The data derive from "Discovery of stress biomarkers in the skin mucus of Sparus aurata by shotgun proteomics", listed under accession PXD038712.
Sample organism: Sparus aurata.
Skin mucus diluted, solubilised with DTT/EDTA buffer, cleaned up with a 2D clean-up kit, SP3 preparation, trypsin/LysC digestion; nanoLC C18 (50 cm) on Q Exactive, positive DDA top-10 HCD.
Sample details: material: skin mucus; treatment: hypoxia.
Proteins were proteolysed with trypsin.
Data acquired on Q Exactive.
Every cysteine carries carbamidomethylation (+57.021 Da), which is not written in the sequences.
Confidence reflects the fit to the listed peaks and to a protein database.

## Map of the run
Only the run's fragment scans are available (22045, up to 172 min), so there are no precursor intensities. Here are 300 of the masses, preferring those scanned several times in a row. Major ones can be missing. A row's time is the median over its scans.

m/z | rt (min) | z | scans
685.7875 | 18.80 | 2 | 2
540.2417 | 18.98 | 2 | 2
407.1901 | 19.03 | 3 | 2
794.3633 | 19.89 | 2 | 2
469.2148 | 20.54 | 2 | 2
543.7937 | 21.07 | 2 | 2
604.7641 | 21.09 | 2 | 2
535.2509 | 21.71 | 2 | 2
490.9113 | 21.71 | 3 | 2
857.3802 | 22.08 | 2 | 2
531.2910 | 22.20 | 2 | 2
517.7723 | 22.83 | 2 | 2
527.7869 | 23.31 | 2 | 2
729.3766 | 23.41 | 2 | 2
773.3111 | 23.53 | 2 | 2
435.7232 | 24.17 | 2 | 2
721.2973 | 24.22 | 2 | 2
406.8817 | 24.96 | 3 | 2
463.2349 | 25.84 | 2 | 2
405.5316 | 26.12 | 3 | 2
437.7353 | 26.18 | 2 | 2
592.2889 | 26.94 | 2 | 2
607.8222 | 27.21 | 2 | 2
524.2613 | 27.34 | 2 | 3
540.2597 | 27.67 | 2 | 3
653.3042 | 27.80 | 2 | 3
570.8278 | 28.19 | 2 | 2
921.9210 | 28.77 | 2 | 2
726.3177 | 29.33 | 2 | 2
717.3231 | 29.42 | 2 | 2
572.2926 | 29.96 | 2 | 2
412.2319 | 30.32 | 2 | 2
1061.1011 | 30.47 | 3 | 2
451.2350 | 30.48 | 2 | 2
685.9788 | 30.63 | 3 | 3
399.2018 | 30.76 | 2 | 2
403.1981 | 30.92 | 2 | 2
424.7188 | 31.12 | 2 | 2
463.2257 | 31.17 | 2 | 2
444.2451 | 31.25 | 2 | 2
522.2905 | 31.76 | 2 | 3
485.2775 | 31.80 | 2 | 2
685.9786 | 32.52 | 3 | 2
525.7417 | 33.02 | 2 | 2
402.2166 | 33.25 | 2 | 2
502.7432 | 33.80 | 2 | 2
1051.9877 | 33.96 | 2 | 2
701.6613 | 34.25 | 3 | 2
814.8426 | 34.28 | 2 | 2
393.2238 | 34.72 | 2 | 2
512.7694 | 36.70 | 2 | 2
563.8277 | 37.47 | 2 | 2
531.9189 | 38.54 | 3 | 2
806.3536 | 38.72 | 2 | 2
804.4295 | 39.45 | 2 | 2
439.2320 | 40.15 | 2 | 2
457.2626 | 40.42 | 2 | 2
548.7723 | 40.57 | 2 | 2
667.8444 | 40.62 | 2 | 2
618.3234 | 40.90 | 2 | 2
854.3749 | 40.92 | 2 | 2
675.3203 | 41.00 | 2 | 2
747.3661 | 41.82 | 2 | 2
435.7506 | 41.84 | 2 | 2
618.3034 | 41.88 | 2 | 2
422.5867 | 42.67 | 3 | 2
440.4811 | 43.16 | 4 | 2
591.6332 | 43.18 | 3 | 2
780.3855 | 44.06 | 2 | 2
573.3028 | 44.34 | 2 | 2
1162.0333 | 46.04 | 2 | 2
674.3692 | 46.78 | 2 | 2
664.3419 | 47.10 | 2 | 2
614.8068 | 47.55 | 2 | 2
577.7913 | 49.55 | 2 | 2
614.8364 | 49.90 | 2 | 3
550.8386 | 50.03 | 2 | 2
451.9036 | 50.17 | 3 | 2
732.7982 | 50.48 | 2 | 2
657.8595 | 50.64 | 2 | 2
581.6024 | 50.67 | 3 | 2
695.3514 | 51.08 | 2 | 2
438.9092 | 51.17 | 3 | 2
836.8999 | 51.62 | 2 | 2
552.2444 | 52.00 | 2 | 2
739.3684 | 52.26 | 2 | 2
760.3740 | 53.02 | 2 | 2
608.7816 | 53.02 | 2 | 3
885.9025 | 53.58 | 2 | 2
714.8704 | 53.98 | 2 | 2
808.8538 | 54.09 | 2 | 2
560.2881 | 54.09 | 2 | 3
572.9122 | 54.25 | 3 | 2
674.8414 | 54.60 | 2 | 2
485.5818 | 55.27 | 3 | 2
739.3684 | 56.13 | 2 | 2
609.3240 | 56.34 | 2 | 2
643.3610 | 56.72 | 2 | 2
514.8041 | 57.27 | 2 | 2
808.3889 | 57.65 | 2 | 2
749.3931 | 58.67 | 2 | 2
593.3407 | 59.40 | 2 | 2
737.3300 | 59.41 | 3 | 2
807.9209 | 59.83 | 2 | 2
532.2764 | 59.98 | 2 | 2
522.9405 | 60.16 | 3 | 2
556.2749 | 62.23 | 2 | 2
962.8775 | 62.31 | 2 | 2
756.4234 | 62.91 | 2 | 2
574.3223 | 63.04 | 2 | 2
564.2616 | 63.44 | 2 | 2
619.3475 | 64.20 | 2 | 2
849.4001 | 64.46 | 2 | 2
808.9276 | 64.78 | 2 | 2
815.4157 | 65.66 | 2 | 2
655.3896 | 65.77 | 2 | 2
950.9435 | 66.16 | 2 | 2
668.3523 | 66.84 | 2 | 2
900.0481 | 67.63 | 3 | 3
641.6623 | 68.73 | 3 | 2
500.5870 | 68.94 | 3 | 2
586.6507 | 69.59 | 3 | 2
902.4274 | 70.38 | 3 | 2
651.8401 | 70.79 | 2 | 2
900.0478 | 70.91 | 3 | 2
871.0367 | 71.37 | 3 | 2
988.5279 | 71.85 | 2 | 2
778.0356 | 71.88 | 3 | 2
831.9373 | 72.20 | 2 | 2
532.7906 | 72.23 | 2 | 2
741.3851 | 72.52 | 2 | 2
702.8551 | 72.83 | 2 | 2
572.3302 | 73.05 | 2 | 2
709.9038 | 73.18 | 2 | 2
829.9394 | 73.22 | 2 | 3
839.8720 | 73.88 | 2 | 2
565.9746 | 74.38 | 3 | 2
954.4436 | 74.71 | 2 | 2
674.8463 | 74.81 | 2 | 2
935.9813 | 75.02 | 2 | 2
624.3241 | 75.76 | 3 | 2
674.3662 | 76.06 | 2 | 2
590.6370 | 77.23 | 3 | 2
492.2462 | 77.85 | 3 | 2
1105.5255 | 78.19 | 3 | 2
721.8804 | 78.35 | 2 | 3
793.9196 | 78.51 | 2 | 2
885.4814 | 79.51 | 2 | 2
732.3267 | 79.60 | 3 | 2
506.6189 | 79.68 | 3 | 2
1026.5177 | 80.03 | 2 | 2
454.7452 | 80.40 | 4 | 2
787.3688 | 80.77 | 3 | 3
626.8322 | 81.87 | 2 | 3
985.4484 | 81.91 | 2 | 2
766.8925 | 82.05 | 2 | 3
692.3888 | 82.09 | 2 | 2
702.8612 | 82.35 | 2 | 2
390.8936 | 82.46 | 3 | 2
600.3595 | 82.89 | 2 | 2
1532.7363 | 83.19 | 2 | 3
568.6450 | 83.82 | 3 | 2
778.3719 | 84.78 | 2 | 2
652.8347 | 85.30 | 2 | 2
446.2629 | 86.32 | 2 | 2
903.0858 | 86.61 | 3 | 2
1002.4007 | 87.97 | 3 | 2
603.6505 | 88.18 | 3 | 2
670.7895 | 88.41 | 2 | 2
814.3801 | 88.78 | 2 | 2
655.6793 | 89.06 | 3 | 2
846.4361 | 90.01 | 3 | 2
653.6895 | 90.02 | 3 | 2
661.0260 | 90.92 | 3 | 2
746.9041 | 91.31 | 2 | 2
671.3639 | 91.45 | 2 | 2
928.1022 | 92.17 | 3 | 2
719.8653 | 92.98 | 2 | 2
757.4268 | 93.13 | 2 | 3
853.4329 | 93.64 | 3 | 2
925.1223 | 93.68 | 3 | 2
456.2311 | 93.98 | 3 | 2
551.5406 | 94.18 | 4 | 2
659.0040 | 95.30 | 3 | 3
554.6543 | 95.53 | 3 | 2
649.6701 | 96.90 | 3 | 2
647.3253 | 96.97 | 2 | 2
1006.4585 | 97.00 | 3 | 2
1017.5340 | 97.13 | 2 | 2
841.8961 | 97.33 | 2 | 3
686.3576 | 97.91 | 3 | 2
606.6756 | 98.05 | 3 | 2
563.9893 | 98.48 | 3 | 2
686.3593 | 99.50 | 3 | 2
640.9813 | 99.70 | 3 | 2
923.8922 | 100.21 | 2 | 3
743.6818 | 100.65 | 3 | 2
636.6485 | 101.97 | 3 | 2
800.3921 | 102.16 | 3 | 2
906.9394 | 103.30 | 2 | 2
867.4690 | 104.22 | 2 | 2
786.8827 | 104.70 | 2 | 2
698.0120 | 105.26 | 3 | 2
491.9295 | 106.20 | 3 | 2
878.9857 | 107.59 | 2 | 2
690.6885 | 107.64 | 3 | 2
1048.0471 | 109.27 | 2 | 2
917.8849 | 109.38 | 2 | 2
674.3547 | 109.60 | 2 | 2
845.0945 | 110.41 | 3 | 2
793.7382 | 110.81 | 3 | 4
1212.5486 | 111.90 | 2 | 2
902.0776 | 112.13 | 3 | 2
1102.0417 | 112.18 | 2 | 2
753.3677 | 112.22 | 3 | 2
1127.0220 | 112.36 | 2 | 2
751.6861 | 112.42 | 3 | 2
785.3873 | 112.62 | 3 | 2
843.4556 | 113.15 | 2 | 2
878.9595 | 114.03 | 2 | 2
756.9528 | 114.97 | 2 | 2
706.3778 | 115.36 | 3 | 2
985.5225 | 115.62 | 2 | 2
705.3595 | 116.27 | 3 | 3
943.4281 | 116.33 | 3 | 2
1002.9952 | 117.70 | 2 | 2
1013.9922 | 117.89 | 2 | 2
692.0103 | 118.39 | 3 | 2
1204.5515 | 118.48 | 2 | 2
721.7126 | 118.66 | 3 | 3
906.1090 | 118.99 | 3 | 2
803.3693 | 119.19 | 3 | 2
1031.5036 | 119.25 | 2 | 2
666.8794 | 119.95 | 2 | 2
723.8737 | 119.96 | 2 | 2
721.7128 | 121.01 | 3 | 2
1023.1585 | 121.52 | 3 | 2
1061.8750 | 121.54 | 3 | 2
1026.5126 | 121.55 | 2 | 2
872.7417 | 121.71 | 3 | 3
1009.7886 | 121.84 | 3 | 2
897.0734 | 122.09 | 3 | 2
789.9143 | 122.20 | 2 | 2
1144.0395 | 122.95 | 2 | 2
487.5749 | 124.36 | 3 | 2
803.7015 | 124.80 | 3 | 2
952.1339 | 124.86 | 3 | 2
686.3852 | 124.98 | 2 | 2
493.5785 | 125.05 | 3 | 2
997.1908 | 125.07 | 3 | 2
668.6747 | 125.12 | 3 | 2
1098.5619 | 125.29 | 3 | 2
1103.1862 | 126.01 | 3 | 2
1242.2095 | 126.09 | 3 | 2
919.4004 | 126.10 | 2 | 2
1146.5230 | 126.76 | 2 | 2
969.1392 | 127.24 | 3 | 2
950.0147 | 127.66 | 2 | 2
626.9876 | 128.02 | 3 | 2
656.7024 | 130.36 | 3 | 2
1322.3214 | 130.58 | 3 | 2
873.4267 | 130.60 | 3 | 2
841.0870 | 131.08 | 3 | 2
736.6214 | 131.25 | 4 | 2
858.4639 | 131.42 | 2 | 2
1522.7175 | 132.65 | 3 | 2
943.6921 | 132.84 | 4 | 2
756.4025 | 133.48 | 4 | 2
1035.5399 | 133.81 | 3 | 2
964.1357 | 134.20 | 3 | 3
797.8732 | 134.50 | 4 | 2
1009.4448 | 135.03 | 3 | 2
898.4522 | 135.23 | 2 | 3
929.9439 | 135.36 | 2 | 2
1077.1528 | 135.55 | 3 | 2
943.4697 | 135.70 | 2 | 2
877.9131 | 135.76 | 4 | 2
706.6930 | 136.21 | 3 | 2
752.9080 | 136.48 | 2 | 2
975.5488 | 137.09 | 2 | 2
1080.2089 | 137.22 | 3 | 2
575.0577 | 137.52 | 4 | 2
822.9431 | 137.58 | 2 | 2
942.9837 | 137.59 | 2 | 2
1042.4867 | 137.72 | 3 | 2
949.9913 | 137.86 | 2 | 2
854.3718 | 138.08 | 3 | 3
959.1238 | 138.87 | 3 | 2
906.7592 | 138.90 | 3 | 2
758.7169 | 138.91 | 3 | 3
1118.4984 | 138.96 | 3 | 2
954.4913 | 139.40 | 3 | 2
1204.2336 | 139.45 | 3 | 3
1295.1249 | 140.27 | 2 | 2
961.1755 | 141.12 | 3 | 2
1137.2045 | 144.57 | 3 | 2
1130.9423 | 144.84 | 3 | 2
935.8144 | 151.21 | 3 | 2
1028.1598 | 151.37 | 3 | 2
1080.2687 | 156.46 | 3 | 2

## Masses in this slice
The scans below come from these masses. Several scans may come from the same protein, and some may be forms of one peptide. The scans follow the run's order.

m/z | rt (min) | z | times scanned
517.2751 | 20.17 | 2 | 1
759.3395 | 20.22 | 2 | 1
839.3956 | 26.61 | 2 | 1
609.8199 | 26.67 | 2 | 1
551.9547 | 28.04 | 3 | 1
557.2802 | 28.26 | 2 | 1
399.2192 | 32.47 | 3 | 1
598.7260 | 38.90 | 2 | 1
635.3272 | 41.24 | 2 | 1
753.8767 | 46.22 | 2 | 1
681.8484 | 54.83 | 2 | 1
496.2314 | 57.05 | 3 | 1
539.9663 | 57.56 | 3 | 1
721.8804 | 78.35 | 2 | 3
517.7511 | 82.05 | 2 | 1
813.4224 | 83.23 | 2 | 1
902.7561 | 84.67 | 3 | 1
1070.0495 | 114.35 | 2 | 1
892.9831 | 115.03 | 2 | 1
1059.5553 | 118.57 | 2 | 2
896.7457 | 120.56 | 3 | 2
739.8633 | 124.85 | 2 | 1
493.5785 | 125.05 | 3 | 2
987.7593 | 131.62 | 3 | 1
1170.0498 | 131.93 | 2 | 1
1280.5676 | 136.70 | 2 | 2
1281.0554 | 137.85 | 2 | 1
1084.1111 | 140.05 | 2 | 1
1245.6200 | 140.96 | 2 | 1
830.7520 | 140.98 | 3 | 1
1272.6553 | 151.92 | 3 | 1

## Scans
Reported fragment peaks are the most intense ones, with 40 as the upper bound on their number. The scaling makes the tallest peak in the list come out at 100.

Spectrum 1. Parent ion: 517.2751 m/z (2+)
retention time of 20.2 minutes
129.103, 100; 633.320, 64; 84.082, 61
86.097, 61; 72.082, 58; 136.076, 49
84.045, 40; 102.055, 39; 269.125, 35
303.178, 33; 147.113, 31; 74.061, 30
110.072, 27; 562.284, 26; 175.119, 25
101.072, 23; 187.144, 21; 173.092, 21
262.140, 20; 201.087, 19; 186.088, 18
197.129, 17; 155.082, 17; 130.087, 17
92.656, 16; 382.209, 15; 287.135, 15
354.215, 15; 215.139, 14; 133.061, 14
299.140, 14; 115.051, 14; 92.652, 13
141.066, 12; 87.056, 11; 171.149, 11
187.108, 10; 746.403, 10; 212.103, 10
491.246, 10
Peak annotations:
immonium T: 74.061
immonium K-NH3: 84.082
immonium L/I: 86.097
a2: 87.056
b2: 115.051
y1-H2O: 129.103
y1-NH3: 130.087
y1: 147.113
b3: 186.088
y2: 262.140
b4-H2O: 269.125
b4: 287.135
b5-H2O: 382.209
y5: 491.246
y6: 562.284
y7: 633.320
y8: 746.403
ID: GGATIAASAADK with an M+1 precursor (prob. 90%)

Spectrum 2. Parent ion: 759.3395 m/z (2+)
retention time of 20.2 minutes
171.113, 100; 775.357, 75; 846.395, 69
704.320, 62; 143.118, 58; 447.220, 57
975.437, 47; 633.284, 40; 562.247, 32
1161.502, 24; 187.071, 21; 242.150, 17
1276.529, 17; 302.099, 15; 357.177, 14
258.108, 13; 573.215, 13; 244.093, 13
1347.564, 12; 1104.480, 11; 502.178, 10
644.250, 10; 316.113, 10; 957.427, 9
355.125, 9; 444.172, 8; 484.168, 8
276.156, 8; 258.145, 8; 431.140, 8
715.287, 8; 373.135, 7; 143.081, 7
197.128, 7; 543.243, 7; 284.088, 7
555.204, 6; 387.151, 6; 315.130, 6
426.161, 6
Peak annotations:
int(AA): 143.081
a2: 143.118
b2: 171.113
int(AD): 187.071
b3: 242.150
int(NE): 244.093
int(AAD): 258.108
y2-H2O: 258.145
y2: 276.156
int(DGE-H2O): 284.088
int(DGE): 302.099
int(AADG): 315.130
int(GEE): 316.113
b4: 357.177
int(ADGE): 373.135
int(GEEA): 387.151
int(DGEE): 431.140
y4: 447.220
b6: 543.243
y5: 562.247
y6: 633.284
y7: 704.320
y8: 775.357
y9: 846.395
y10-H2O: 957.427
y10: 975.437
y11: 1104.480
y12: 1161.502
y13: 1276.529
y14: 1347.564
ID: VAADGEEAAAADGNEK (prob. 99%)

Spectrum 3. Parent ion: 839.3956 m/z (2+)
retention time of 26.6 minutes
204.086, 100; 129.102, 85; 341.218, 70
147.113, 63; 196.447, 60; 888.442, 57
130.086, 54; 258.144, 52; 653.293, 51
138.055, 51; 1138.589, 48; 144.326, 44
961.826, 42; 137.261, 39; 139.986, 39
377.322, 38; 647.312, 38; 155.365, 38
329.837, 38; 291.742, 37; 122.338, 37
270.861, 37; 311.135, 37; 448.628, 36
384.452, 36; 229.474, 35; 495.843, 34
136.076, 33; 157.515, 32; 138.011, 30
Peak annotations:
y1-H2O: 129.102
y1-NH3: 130.086
y1: 147.113
y2-NH3: 258.144
b3: 311.135
b6: 653.293
y7: 888.442
y9: 1138.589
ID: [Gln->pyro-Glu]-QAQDNLHEQVQEQK (prob. 90%)

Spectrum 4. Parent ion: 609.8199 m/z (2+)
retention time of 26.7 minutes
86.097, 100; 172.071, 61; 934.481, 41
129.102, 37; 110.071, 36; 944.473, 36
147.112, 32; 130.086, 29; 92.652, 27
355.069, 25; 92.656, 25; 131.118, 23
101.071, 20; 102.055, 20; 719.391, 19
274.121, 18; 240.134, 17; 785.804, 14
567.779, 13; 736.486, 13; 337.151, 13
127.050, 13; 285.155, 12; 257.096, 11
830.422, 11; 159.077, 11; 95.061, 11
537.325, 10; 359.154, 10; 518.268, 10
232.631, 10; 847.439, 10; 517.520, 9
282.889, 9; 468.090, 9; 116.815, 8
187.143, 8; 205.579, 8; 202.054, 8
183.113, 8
Peak annotations:
immonium L/I: 86.097
immonium Q: 101.071
immonium E: 102.055
y1-H2O: 129.102
y1-NH3: 130.086
y1: 147.112
b2: 172.071
b3: 285.155
int(QTE): 359.154
y6: 719.391
y7-NH3: 830.422
y8: 934.481
ID: GNLSQTEQTLK (prob. 99%)

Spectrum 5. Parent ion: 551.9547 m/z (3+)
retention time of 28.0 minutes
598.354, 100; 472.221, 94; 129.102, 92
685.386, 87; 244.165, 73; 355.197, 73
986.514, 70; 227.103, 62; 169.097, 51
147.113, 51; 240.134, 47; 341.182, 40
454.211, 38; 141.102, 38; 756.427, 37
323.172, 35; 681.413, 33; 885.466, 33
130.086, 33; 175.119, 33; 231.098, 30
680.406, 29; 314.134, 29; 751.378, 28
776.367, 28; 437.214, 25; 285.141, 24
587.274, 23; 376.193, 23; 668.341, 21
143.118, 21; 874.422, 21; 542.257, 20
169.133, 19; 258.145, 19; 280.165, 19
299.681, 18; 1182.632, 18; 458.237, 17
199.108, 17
Peak annotations:
y1-H2O: 129.102
y1-NH3: 130.086
a2: 141.102
y1: 147.113
b2: 169.097
int(PE-CO): 199.108
int(PE): 227.103
int(TE): 231.098
b3: 240.134
y2: 244.165
int(EK): 258.145
y5 2+: 299.681
int(SPE): 314.134
b4-H2O: 323.172
b4: 341.182
int(PEK): 355.197
b5-H2O: 454.211
b5: 472.221
y5: 598.354
b7: 668.341
y6: 685.386
b8-H2O: 751.378
y7: 756.427
y8: 885.466
y9: 986.514
y11: 1182.632
ID: PAATMPVTEASPEKPK (prob. 99%)

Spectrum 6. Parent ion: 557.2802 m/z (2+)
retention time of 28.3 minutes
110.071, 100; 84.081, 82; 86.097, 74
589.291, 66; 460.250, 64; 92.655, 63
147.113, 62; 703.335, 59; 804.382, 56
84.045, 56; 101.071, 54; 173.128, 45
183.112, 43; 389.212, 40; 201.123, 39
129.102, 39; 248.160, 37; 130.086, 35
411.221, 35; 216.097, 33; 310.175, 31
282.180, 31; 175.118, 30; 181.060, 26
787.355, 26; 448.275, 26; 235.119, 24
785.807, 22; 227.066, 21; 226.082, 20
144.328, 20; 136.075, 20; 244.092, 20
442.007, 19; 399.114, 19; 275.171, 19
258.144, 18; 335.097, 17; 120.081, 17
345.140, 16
Peak annotations:
a1: 84.045
immonium K-NH3: 84.081
immonium Q: 101.071
y1-H2O: 129.102
y1-NH3: 130.086
y1: 147.113
int(VT-CO): 173.128
a2: 183.112
int(VT): 201.123
int(TN): 216.097
int(NE-H2O): 226.082
int(NE): 244.092
y2-NH3: 258.144
y2: 275.171
a3: 282.180
b3: 310.175
int(TNE): 345.140
y3: 389.212
b4: 411.221
y4: 460.250
y5: 589.291
y6: 703.335
y7-NH3: 787.355
y7: 804.382
ID: [Gln->pyro-Glu]-QVVTNEANQK (prob. 99%)

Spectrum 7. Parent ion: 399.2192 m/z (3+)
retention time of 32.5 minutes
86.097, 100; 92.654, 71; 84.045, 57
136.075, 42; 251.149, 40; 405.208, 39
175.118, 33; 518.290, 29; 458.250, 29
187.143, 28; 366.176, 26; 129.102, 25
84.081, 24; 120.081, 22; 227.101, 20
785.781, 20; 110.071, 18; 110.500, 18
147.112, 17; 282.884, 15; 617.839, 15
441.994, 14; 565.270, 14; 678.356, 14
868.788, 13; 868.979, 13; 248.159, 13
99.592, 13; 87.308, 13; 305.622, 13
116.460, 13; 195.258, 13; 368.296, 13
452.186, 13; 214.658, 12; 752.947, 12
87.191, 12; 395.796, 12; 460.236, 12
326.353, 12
Peak annotations:
immonium E-H2O: 84.045
immonium L/I: 86.097
immonium H: 110.071
y1: 175.118
b2: 251.149
b3: 366.176
y3: 405.208
int(HDAQ): 452.186
y4: 518.290
b5: 565.270
b6: 678.356
ID: IHDAQLLTER (prob. 99%)

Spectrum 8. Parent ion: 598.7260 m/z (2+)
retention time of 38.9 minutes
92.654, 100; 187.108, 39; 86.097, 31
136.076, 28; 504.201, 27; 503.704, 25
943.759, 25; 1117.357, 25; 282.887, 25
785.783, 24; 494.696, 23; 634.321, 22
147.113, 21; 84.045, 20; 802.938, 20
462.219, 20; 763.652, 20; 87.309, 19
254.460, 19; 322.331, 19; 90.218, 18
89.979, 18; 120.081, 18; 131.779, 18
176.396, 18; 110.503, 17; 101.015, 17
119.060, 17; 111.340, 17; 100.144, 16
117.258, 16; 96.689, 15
Peak annotations: no ion series assigned
ID: no peptide assigned

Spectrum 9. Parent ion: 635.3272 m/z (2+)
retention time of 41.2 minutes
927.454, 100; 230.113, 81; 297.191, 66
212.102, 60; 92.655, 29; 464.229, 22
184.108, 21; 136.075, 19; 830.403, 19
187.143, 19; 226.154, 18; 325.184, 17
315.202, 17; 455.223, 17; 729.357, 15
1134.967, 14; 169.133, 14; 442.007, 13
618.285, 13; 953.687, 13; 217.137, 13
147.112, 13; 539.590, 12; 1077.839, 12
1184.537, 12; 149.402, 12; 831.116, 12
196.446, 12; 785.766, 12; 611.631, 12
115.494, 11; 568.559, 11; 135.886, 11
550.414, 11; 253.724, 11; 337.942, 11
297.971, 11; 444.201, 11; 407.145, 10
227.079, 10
Peak annotations:
immonium Y: 136.075
y1: 147.112
b3-H2O: 212.102
b3: 230.113
b4-H2O: 325.184
y7-H2O 2+: 455.223
y7 2+: 464.229
int(PTQQY): 618.285
y5: 729.357
y6: 830.403
y7: 927.454
ID: AGTLPTQQYYK (prob. 99%)

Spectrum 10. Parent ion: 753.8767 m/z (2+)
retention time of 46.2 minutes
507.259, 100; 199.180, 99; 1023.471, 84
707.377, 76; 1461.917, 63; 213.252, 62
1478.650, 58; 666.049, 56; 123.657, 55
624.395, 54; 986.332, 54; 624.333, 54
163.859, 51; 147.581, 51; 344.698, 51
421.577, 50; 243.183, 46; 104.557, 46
Peak annotations:
a2: 199.180
y4: 507.259
y6: 707.377
y9: 1023.471
ID: LIQESNDSITQMK (prob. 90%)

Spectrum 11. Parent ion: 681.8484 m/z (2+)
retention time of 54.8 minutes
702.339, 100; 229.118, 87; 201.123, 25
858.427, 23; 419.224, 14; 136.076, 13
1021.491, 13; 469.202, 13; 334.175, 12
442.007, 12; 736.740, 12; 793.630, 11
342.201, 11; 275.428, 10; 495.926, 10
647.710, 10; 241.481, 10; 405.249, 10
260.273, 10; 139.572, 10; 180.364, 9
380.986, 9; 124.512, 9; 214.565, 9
Peak annotations:
immonium Y: 136.076
a2: 201.123
b2: 229.118
int(IYG): 334.175
b3: 342.201
y4: 419.224
int(PADNA): 469.202
y7: 702.339
y9: 858.427
y10: 1021.491
ID: VEIYGVPADNASK (prob. 90%)

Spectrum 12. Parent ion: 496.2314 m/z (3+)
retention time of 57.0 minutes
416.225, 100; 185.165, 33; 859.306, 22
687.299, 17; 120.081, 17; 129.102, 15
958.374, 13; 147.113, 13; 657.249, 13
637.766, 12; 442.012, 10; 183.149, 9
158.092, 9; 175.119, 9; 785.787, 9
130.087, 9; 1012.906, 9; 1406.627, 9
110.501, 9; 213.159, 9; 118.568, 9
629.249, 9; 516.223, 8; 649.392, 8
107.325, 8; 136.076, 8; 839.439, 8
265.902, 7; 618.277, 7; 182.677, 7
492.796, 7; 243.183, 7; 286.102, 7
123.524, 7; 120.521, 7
Peak annotations:
immonium Y: 136.076
y1-NH3: 158.092
y1: 175.119
a2: 185.165
b2: 213.159
y4: 416.225
y9 2+: 516.223
y6: 618.277
y11-NH3 2+: 629.249
y11 2+: 637.766
y12 2+: 687.299
ID: IVQDYLDSDPSGR with a sodium ion in place of a proton (+21.982 Da); the site is not settled (prob. 90%)

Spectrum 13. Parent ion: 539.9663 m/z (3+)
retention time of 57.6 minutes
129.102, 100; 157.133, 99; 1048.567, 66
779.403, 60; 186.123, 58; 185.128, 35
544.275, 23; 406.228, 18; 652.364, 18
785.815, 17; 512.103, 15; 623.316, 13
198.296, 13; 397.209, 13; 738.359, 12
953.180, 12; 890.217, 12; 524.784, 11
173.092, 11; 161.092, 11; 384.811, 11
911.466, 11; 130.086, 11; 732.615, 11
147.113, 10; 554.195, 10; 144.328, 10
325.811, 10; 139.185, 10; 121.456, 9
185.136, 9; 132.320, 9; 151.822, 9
Peak annotations:
y1-H2O: 129.102
y1-NH3: 130.086
y1: 147.113
a2: 157.133
b2: 185.128
int(PGEL): 397.209
y4: 406.228
y10 2+: 524.784
int(PGELF): 544.275
y6: 652.364
y10: 1048.567
ID: ALAEGKPGELFVGTTK (prob. 90%)

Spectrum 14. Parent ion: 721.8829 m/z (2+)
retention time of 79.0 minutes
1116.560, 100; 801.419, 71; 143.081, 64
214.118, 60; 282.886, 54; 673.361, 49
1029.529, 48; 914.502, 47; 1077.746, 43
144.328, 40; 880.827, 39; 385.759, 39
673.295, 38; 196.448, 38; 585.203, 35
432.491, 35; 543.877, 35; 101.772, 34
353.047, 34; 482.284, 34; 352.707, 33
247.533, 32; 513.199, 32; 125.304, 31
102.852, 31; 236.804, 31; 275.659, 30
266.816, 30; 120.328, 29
Peak annotations:
b2: 143.081
b3: 214.118
y5: 673.361
y6: 801.419
y7: 914.502
y8: 1029.529
y9: 1116.560
ID: AAALSDIQQQLER (prob. 99%)

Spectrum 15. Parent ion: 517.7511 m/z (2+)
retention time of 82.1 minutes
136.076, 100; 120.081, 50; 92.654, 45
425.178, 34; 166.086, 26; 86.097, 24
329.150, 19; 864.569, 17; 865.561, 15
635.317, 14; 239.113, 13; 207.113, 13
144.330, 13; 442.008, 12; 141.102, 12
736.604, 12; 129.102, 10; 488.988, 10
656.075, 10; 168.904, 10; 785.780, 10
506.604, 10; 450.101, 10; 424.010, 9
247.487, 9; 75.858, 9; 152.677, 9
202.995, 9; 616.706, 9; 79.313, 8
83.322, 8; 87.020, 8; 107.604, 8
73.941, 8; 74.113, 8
Peak annotations:
immonium L/I: 86.097
immonium F: 120.081
immonium Y: 136.076
y1: 166.086
b2: 239.113
y2: 329.150
b4: 425.178
b6: 635.317
ID: THADPIAYF (prob. 99%)

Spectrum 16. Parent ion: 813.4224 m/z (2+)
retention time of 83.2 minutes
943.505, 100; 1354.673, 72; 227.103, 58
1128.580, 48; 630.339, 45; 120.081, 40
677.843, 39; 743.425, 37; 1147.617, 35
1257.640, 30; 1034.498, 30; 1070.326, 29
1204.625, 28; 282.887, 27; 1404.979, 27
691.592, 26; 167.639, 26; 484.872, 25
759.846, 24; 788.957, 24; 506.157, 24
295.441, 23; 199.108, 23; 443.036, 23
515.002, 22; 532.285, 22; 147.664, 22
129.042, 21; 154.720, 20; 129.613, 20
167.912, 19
Peak annotations:
y5: 630.339
y12 2+: 677.843
y6: 743.425
y8: 943.505
y10: 1128.580
y11: 1257.640
y12: 1354.673
ID: ASLPEGQEAINPLMR (prob. 90%)

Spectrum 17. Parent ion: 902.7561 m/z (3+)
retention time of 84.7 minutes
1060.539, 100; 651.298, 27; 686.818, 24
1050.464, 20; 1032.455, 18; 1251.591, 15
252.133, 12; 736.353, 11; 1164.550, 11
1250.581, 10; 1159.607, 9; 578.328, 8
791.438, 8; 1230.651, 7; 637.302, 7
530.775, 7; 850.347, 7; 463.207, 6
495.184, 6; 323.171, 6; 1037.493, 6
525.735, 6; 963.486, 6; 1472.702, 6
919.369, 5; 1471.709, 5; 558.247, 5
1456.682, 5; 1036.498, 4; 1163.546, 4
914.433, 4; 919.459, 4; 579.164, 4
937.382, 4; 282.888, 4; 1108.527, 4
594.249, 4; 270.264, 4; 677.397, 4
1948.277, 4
Peak annotations:
b5: 651.298
b13 2+: 736.353
y20 2+: 1164.550
b13: 1471.709
b13 iso1: 1472.702
ID: FMVLCGDLVHAMPDTPFREGQER with an M+1 precursor (prob. 40%)

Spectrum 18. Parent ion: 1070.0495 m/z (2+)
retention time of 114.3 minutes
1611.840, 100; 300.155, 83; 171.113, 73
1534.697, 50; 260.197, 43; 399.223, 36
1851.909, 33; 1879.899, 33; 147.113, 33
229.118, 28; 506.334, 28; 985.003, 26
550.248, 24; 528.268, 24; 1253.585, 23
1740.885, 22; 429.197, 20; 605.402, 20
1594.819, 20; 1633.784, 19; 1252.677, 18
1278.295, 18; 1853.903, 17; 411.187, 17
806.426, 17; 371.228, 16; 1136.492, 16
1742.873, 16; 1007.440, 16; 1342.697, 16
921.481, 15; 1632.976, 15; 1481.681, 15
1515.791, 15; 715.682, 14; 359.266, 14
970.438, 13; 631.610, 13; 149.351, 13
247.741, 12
Peak annotations:
y1: 147.113
b2: 171.113
int(VE): 229.118
y2: 260.197
b3: 300.155
y3: 359.266
a4: 371.228
b4: 399.223
y4: 506.334
b5: 528.268
y5: 605.402
y15 2+: 806.426
y18 2+: 985.003
y12: 1342.697
b15: 1534.697
y15-NH3: 1594.819
y15: 1611.840
b16: 1633.784
y16: 1740.885
a18: 1851.909
b18: 1879.899
ID: AVEVEPTASALNTNDVFVLK and a sodium ion in place of a proton (+21.982 Da), position not fixed by the fragments (prob. 90%)

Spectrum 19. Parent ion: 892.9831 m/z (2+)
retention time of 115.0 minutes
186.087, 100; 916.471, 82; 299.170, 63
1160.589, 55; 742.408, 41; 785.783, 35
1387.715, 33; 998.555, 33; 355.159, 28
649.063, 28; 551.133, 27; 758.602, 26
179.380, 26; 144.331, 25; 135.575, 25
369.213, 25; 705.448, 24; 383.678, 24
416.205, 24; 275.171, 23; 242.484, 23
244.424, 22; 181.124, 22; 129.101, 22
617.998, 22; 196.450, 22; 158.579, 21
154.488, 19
Peak annotations:
y1-H2O: 129.101
b2: 186.087
y2: 275.171
b3: 299.170
int(PEQ): 355.159
y6: 742.408
y8: 916.471
y10: 1160.589
y12: 1387.715
ID: ANIVNLMLSSPEQIQK (prob. 90%)

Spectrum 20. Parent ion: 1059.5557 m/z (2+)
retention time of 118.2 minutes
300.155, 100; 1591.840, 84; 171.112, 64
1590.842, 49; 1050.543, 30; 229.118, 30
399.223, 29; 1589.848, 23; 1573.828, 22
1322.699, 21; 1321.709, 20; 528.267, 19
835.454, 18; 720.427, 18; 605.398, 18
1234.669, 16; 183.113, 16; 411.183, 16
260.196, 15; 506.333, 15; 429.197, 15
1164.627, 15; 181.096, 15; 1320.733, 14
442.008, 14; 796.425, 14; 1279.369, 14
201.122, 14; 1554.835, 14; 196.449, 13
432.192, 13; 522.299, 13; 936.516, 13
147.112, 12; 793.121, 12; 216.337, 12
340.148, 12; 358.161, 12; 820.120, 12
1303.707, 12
Relative to scan 18, the neutral mass is about 20.99 Da lighter. Shared peaks include scan 18's b2, b3, b4, b5, y1, y2, y4 and y5. Shifted by that mass: scan 18's y12 to 1321.709, y15 to 1590.842.
Peak annotations:
y1: 147.112
b2: 171.112
int(VE-CO): 201.122
int(VE): 229.118
y2: 260.196
b3: 300.155
int(EVE-H2O): 340.148
int(EVE): 358.161
b4: 399.223
y4: 506.333
b5: 528.267
y5: 605.398
y6: 720.427
y7: 835.454
y9: 1050.543
y11: 1234.669
y12: 1321.709
y15: 1590.842
y15 iso1: 1591.840
ID: AVEVEPTASALNTN[Deamidated]DVFVLK (prob. 98%)

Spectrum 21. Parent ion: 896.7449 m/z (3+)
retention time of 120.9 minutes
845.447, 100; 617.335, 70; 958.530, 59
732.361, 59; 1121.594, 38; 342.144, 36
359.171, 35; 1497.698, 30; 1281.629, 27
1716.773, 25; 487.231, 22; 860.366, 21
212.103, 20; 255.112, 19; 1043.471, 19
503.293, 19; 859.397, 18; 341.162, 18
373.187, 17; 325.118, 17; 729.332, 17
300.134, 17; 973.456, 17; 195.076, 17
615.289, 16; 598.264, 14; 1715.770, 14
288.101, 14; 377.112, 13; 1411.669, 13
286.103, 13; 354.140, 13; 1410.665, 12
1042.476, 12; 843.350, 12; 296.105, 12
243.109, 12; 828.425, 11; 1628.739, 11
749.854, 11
Peak annotations:
b2-NH3: 195.076
b2: 212.103
int(QN): 243.109
b3-H2O: 341.162
b3-NH3: 342.144
b3: 359.171
int(PFQ): 373.187
int(SEC): 377.112
b4: 487.231
y5: 503.293
b5-NH3: 598.264
b5: 615.289
y6: 617.335
b6: 729.332
y7: 732.361
y8-NH3: 828.425
b7-NH3: 843.350
y8: 845.447
b7: 860.366
y9: 958.530
b8: 973.456
b9-H2O: 1042.476
y10: 1121.594
y11: 1281.629
y12: 1410.665
y12 iso1: 1411.669
y13: 1497.698
y14: 1628.739
y15: 1715.770
y15 iso1: 1716.773
ID: NPFQQNMLSMSECYILDNGGNKK (prob. 98%)

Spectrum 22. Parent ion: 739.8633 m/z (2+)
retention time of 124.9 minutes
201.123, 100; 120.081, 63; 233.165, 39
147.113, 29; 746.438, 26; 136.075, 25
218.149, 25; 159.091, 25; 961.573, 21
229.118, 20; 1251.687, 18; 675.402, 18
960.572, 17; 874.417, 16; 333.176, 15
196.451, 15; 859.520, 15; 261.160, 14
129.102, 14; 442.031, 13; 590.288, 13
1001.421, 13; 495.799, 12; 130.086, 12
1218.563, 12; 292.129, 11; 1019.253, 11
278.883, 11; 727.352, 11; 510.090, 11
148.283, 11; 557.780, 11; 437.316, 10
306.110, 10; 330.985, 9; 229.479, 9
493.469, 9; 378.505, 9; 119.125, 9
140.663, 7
Peak annotations:
immonium F: 120.081
y1-H2O: 129.102
y1-NH3: 130.086
y1: 147.113
immonium W: 159.091
y2-NH3: 201.123
y2: 218.149
a2: 233.165
b2: 261.160
y3: 333.176
y5: 590.288
y6: 727.352
y7: 874.417
y10: 1218.563
ID: IFTGWFHAWDAK (prob. 99%)

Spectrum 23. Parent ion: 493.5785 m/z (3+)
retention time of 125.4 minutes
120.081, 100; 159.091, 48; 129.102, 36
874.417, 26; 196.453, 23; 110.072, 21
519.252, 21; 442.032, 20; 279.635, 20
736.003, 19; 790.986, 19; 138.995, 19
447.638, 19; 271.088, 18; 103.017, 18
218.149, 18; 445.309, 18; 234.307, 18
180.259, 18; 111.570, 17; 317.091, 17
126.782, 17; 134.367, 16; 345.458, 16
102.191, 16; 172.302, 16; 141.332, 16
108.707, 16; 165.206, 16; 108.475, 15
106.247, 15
Peak annotations:
immonium H: 110.072
immonium F: 120.081
y1-H2O: 129.102
immonium W: 159.091
y2: 218.149
y4: 519.252
y7: 874.417
ID: IFTGWFHAWDAK (prob. 90%)

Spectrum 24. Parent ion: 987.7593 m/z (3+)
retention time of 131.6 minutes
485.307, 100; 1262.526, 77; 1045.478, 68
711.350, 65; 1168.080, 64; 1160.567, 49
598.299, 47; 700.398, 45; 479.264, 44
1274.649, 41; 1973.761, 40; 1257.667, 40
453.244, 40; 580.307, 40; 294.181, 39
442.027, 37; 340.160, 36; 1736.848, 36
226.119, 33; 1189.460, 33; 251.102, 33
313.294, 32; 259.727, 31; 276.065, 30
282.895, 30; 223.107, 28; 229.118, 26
Peak annotations:
b2: 229.118
y2: 294.181
int(PQN): 340.160
int(PQNL): 453.244
y4: 479.264
y5: 580.307
y6: 711.350
y10: 1045.478
y12: 1262.526
ID: DLSPQNLVDCVSENQGCGGGYMTNAFK (prob. 90%)

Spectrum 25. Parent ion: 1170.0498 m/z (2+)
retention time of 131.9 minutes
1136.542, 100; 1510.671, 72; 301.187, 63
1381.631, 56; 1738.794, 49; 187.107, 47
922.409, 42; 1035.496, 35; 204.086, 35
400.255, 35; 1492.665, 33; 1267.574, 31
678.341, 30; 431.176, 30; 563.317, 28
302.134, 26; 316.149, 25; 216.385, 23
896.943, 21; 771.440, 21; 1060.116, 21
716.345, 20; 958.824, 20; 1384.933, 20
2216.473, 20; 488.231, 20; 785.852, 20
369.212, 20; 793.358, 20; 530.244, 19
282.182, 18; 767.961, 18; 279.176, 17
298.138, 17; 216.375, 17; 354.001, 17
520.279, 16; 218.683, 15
Peak annotations:
b2: 187.107
int(DSL-H2O): 298.138
y3: 301.187
int(VDS): 302.134
int(DSL): 316.149
y4: 400.255
int(DSLD): 431.176
b5: 488.231
y5: 563.317
y6: 678.341
b7: 716.345
y7: 793.358
y8: 922.409
y9: 1035.496
y10: 1136.542
y11: 1267.574
y12: 1381.631
y13-H2O: 1492.665
y13: 1510.671
y15: 1738.794
ID: SVVDSLDIENMTIEDDYVGPK (prob. 99%)

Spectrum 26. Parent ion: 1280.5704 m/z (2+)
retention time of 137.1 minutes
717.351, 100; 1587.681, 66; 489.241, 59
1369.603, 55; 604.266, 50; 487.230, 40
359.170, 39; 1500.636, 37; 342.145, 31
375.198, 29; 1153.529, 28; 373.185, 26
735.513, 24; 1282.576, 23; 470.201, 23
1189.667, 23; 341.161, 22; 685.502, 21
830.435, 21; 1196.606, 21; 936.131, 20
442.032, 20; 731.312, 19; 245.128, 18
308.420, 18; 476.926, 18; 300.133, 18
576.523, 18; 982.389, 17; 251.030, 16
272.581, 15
Relative to scan 21, the neutral mass is about 128.09 Da lighter. The peaks in common include scan 21's b3 and b4. Shifted by that mass: that scan's y5 to 375.198 (y4 here), y6 to 489.241 (y5 here), y7 to 604.266 (y6 here), y8 to 717.351 (y7 here), y9 to 830.435 (y8 here).
Peak annotations:
int(PF): 245.128
b3-H2O: 341.161
b3-NH3: 342.145
b3: 359.170
int(PFQ): 373.185
y4: 375.198
b4-NH3: 470.201
b4: 487.230
y5: 489.241
y6: 604.266
y7: 717.351
y8: 830.435
y10: 1153.529
y11: 1282.576
y12: 1369.603
y13: 1500.636
y14: 1587.681
ID: NPFQQNMLSMSECYILDNGGNK (prob. 99%)

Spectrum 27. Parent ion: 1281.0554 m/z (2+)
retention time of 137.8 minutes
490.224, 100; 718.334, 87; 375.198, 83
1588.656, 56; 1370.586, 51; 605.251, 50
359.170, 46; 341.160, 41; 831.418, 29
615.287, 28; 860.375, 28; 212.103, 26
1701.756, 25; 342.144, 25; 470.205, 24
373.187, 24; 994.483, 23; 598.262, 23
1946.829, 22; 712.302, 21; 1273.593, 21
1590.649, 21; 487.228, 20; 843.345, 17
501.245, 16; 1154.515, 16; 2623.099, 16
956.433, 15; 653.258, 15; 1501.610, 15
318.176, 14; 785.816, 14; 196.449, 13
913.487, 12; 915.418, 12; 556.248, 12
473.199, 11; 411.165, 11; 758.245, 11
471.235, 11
Against scan 26, this peptide measures about 0.97 Da heavier. Shared peaks include that scan's b3, b4 and y4. Shifted by that mass: scan 26's y7 to 718.334, y8 to 831.418, y10 to 1154.515, y12 to 1370.586, y14 to 1588.656.
Peak annotations:
b2: 212.103
y3: 318.176
b3-H2O: 341.160
b3-NH3: 342.144
b3: 359.170
int(PFQ): 373.187
y4: 375.198
b4-NH3: 470.205
y5-NH3: 473.199
b4: 487.228
y5: 490.224
int(PFQQ): 501.245
b5-NH3: 598.262
y6: 605.251
b5: 615.287
b6-NH3: 712.302
y7: 718.334
y8: 831.418
b7-NH3: 843.345
b7: 860.375
b8-NH3: 956.433
y9: 994.483
y10: 1154.515
y12: 1370.586
y14: 1588.656
y15: 1701.756
y17: 1946.829
ID: NPFQQNMLSMSECYILDN[Deamidated]GGNK (prob. 99%)

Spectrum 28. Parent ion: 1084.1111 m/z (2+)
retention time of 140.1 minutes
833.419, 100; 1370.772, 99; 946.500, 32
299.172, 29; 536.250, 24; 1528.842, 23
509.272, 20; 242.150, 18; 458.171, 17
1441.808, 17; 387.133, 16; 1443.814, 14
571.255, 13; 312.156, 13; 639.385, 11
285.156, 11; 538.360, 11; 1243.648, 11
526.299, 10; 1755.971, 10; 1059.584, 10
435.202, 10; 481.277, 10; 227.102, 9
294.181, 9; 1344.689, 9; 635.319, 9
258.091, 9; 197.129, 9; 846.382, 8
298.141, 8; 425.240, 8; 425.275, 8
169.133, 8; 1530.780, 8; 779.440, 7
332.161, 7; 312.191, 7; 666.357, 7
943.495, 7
Peak annotations:
b2: 242.150
int(GLN): 285.156
int(PLT-H2O): 294.181
b3: 299.172
int(PLT): 312.191
int(PLTI): 425.275
y3: 435.202
b5-NH3: 509.272
b5: 526.299
y4: 536.250
int(PLTIL): 538.360
y5: 635.319
b6: 639.385
b8-H2O: 779.440
y7: 833.419
y8: 946.500
y9: 1059.584
y12: 1370.772
y13: 1441.808
y14: 1528.842
y16: 1755.971
ID: LQGLNLSAPLTILPTVTCQK (prob. 99%)

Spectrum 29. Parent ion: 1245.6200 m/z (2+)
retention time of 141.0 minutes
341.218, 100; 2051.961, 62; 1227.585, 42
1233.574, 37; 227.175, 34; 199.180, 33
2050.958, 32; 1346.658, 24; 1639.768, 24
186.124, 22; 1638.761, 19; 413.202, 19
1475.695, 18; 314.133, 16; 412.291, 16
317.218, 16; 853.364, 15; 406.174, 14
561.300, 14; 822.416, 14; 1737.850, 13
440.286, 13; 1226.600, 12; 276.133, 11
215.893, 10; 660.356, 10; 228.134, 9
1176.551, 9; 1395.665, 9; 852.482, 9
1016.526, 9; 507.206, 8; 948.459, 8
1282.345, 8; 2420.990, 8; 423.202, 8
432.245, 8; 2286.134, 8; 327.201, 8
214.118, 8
Peak annotations:
int(NV-CO): 186.124
a2: 199.180
int(NV): 214.118
b2: 227.175
int(IN): 228.134
int(PTD): 314.133
y3: 317.218
int(INV): 327.201
b3: 341.218
a4: 412.291
int(VPTD): 413.202
y4: 432.245
b4: 440.286
int(DVYE): 507.206
y6: 660.356
b8: 852.482
y9: 1016.526
y10: 1176.551
y11: 1233.574
y12: 1346.658
y13: 1475.695
y14: 1638.761
y14 iso1: 1639.768
y15: 1737.850
y18: 2050.958
y18 iso1: 2051.961
ID: IINVPTDVYELGCIQDVEDGLK (prob. 99%)

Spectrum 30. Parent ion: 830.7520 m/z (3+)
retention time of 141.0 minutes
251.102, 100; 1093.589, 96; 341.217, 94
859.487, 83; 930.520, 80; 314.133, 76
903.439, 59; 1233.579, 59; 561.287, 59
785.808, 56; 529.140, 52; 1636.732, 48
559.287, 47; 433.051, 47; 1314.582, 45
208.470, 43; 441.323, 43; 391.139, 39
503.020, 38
Peak annotations:
int(PTD): 314.133
b3: 341.217
y5: 561.287
y8: 903.439
y11: 1233.579
ID: IINVPTDVYELGCIQDVEDGLK (prob. 60%)

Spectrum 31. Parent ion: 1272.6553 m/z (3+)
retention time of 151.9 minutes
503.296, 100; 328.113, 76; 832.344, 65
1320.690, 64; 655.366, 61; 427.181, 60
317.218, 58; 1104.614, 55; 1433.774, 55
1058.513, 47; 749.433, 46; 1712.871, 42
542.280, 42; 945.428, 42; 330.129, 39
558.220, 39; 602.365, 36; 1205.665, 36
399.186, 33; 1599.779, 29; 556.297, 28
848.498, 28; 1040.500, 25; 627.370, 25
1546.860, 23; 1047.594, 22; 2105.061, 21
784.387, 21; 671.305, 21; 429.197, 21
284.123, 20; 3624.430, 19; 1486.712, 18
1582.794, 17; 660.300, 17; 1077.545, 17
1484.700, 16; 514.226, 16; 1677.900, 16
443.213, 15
Peak annotations:
int(PGE): 284.123
y3: 317.218
int(PDD): 328.113
int(AEE): 330.129
int(PDDV): 427.181
int(AEEV): 429.197
int(IAEE): 443.213
y4: 503.296
b5: 556.297
int(PDDVM): 558.220
y5: 602.365
a6: 627.370
b6: 655.366
int(PGEFTQ): 660.300
int(PDDVMI): 671.305
y6: 749.433
y7: 848.498
y9: 1047.594
y10: 1104.614
y11: 1205.665
y12: 1320.690
y13: 1433.774
b14: 1486.712
y14: 1546.860
b15: 1599.779
y15: 1677.900
b16: 1712.871
ID: LIAEEVPGEFTQGDLLPDDVMILDTGAQVFVWIGK (prob. 99%)

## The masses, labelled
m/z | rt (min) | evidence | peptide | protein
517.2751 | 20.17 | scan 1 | GGATIAASAADK with an M+1 precursor | CSE1L
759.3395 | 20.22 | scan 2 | VAADGEEAAAADGNEK | NHP2
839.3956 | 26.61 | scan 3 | [Gln->pyro-Glu]-QAQDNLHEQVQEQK | EEA1
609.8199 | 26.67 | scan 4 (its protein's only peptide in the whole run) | GNLSQTEQTLK | CCAR1 (rests on one peptide)
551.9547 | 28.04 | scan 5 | PAATMPVTEASPEKPK | cnp
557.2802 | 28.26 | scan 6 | [Gln->pyro-Glu]-QVVTNEANQK | scinla
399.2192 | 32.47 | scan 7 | IHDAQLLTER | DARS1
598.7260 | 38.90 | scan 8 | not assigned | -
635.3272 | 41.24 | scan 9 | AGTLPTQQYYK | EIF4G1
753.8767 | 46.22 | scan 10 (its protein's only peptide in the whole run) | LIQESNDSITQMK | DH domain-containing protein (A0A671WHW8) (rests on one peptide)
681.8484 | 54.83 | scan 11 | VEIYGVPADNASK | PLCD1
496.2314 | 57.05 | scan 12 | IVQDYLDSDPSGR and a sodium ion in place of a proton (+21.982 Da), position not fixed by the fragments | scinla
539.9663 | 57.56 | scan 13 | ALAEGKPGELFVGTTK | EML2
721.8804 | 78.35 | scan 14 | AAALSDIQQQLER | EEA1
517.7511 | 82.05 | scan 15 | THADPIAYF | Cystatin-B (A0A671WCN9)
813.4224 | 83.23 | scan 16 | ASLPEGQEAINPLMR | FAM151A
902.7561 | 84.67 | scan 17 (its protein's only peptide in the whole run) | FMVLCGDLVHAMPDTPFREGQER with an M+1 precursor (only a guess) | cpped1, if the peptide is right (rests on one peptide)
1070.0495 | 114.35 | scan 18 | AVEVEPTASALNTNDVFVLK plus a sodium ion in place of a proton (+21.982 Da), site not determined | scinla
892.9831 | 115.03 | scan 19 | ANIVNLMLSSPEQIQK | CSE1L
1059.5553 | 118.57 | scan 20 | AVEVEPTASALNTN[Deamidated]DVFVLK | scinla
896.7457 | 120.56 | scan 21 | NPFQQNMLSMSECYILDNGGNKK | scinla
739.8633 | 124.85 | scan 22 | IFTGWFHAWDAK | scinla
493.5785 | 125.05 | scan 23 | IFTGWFHAWDAK | scinla
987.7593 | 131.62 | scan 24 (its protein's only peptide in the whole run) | DLSPQNLVDCVSENQGCGGGYMTNAFK | CTSK (rests on one peptide)
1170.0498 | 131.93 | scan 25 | SVVDSLDIENMTIEDDYVGPK | PPP5C
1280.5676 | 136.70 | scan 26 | NPFQQNMLSMSECYILDNGGNK | scinla
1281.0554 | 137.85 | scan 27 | NPFQQNMLSMSECYILDN[Deamidated]GGNK | scinla
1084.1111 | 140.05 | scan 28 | LQGLNLSAPLTILPTVTCQK | CBS
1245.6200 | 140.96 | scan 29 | IINVPTDVYELGCIQDVEDGLK | ACACA
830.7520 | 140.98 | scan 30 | IINVPTDVYELGCIQDVEDGLK (uncertain) | ACACA, if the peptide is right
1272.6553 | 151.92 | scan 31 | LIAEEVPGEFTQGDLLPDDVMILDTGAQVFVWIGK | scinla

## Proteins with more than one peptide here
- Scans 1 and 19: 2 peptides of Exportin-2 (CSE1L, A0A671U0K0). These scans cover residues 112-127 and 733-744 of its 989 residues.
- Scans 3 and 14: 2 peptides of Early endosome antigen 1 (EEA1, A0A671X967). These scans cover residues 582-595 and 781-793 of its 1400 residues.
- Scans 6, 12, 18, 20, 21, 22, 23, 26, 27 and 31: 7 peptides of Scinderin like a (scinla, A0A671V0U3). These scans cover residues 121-130, 248-270, 506-525, 604-638, 651-663 and 679-690 of its 716 residues.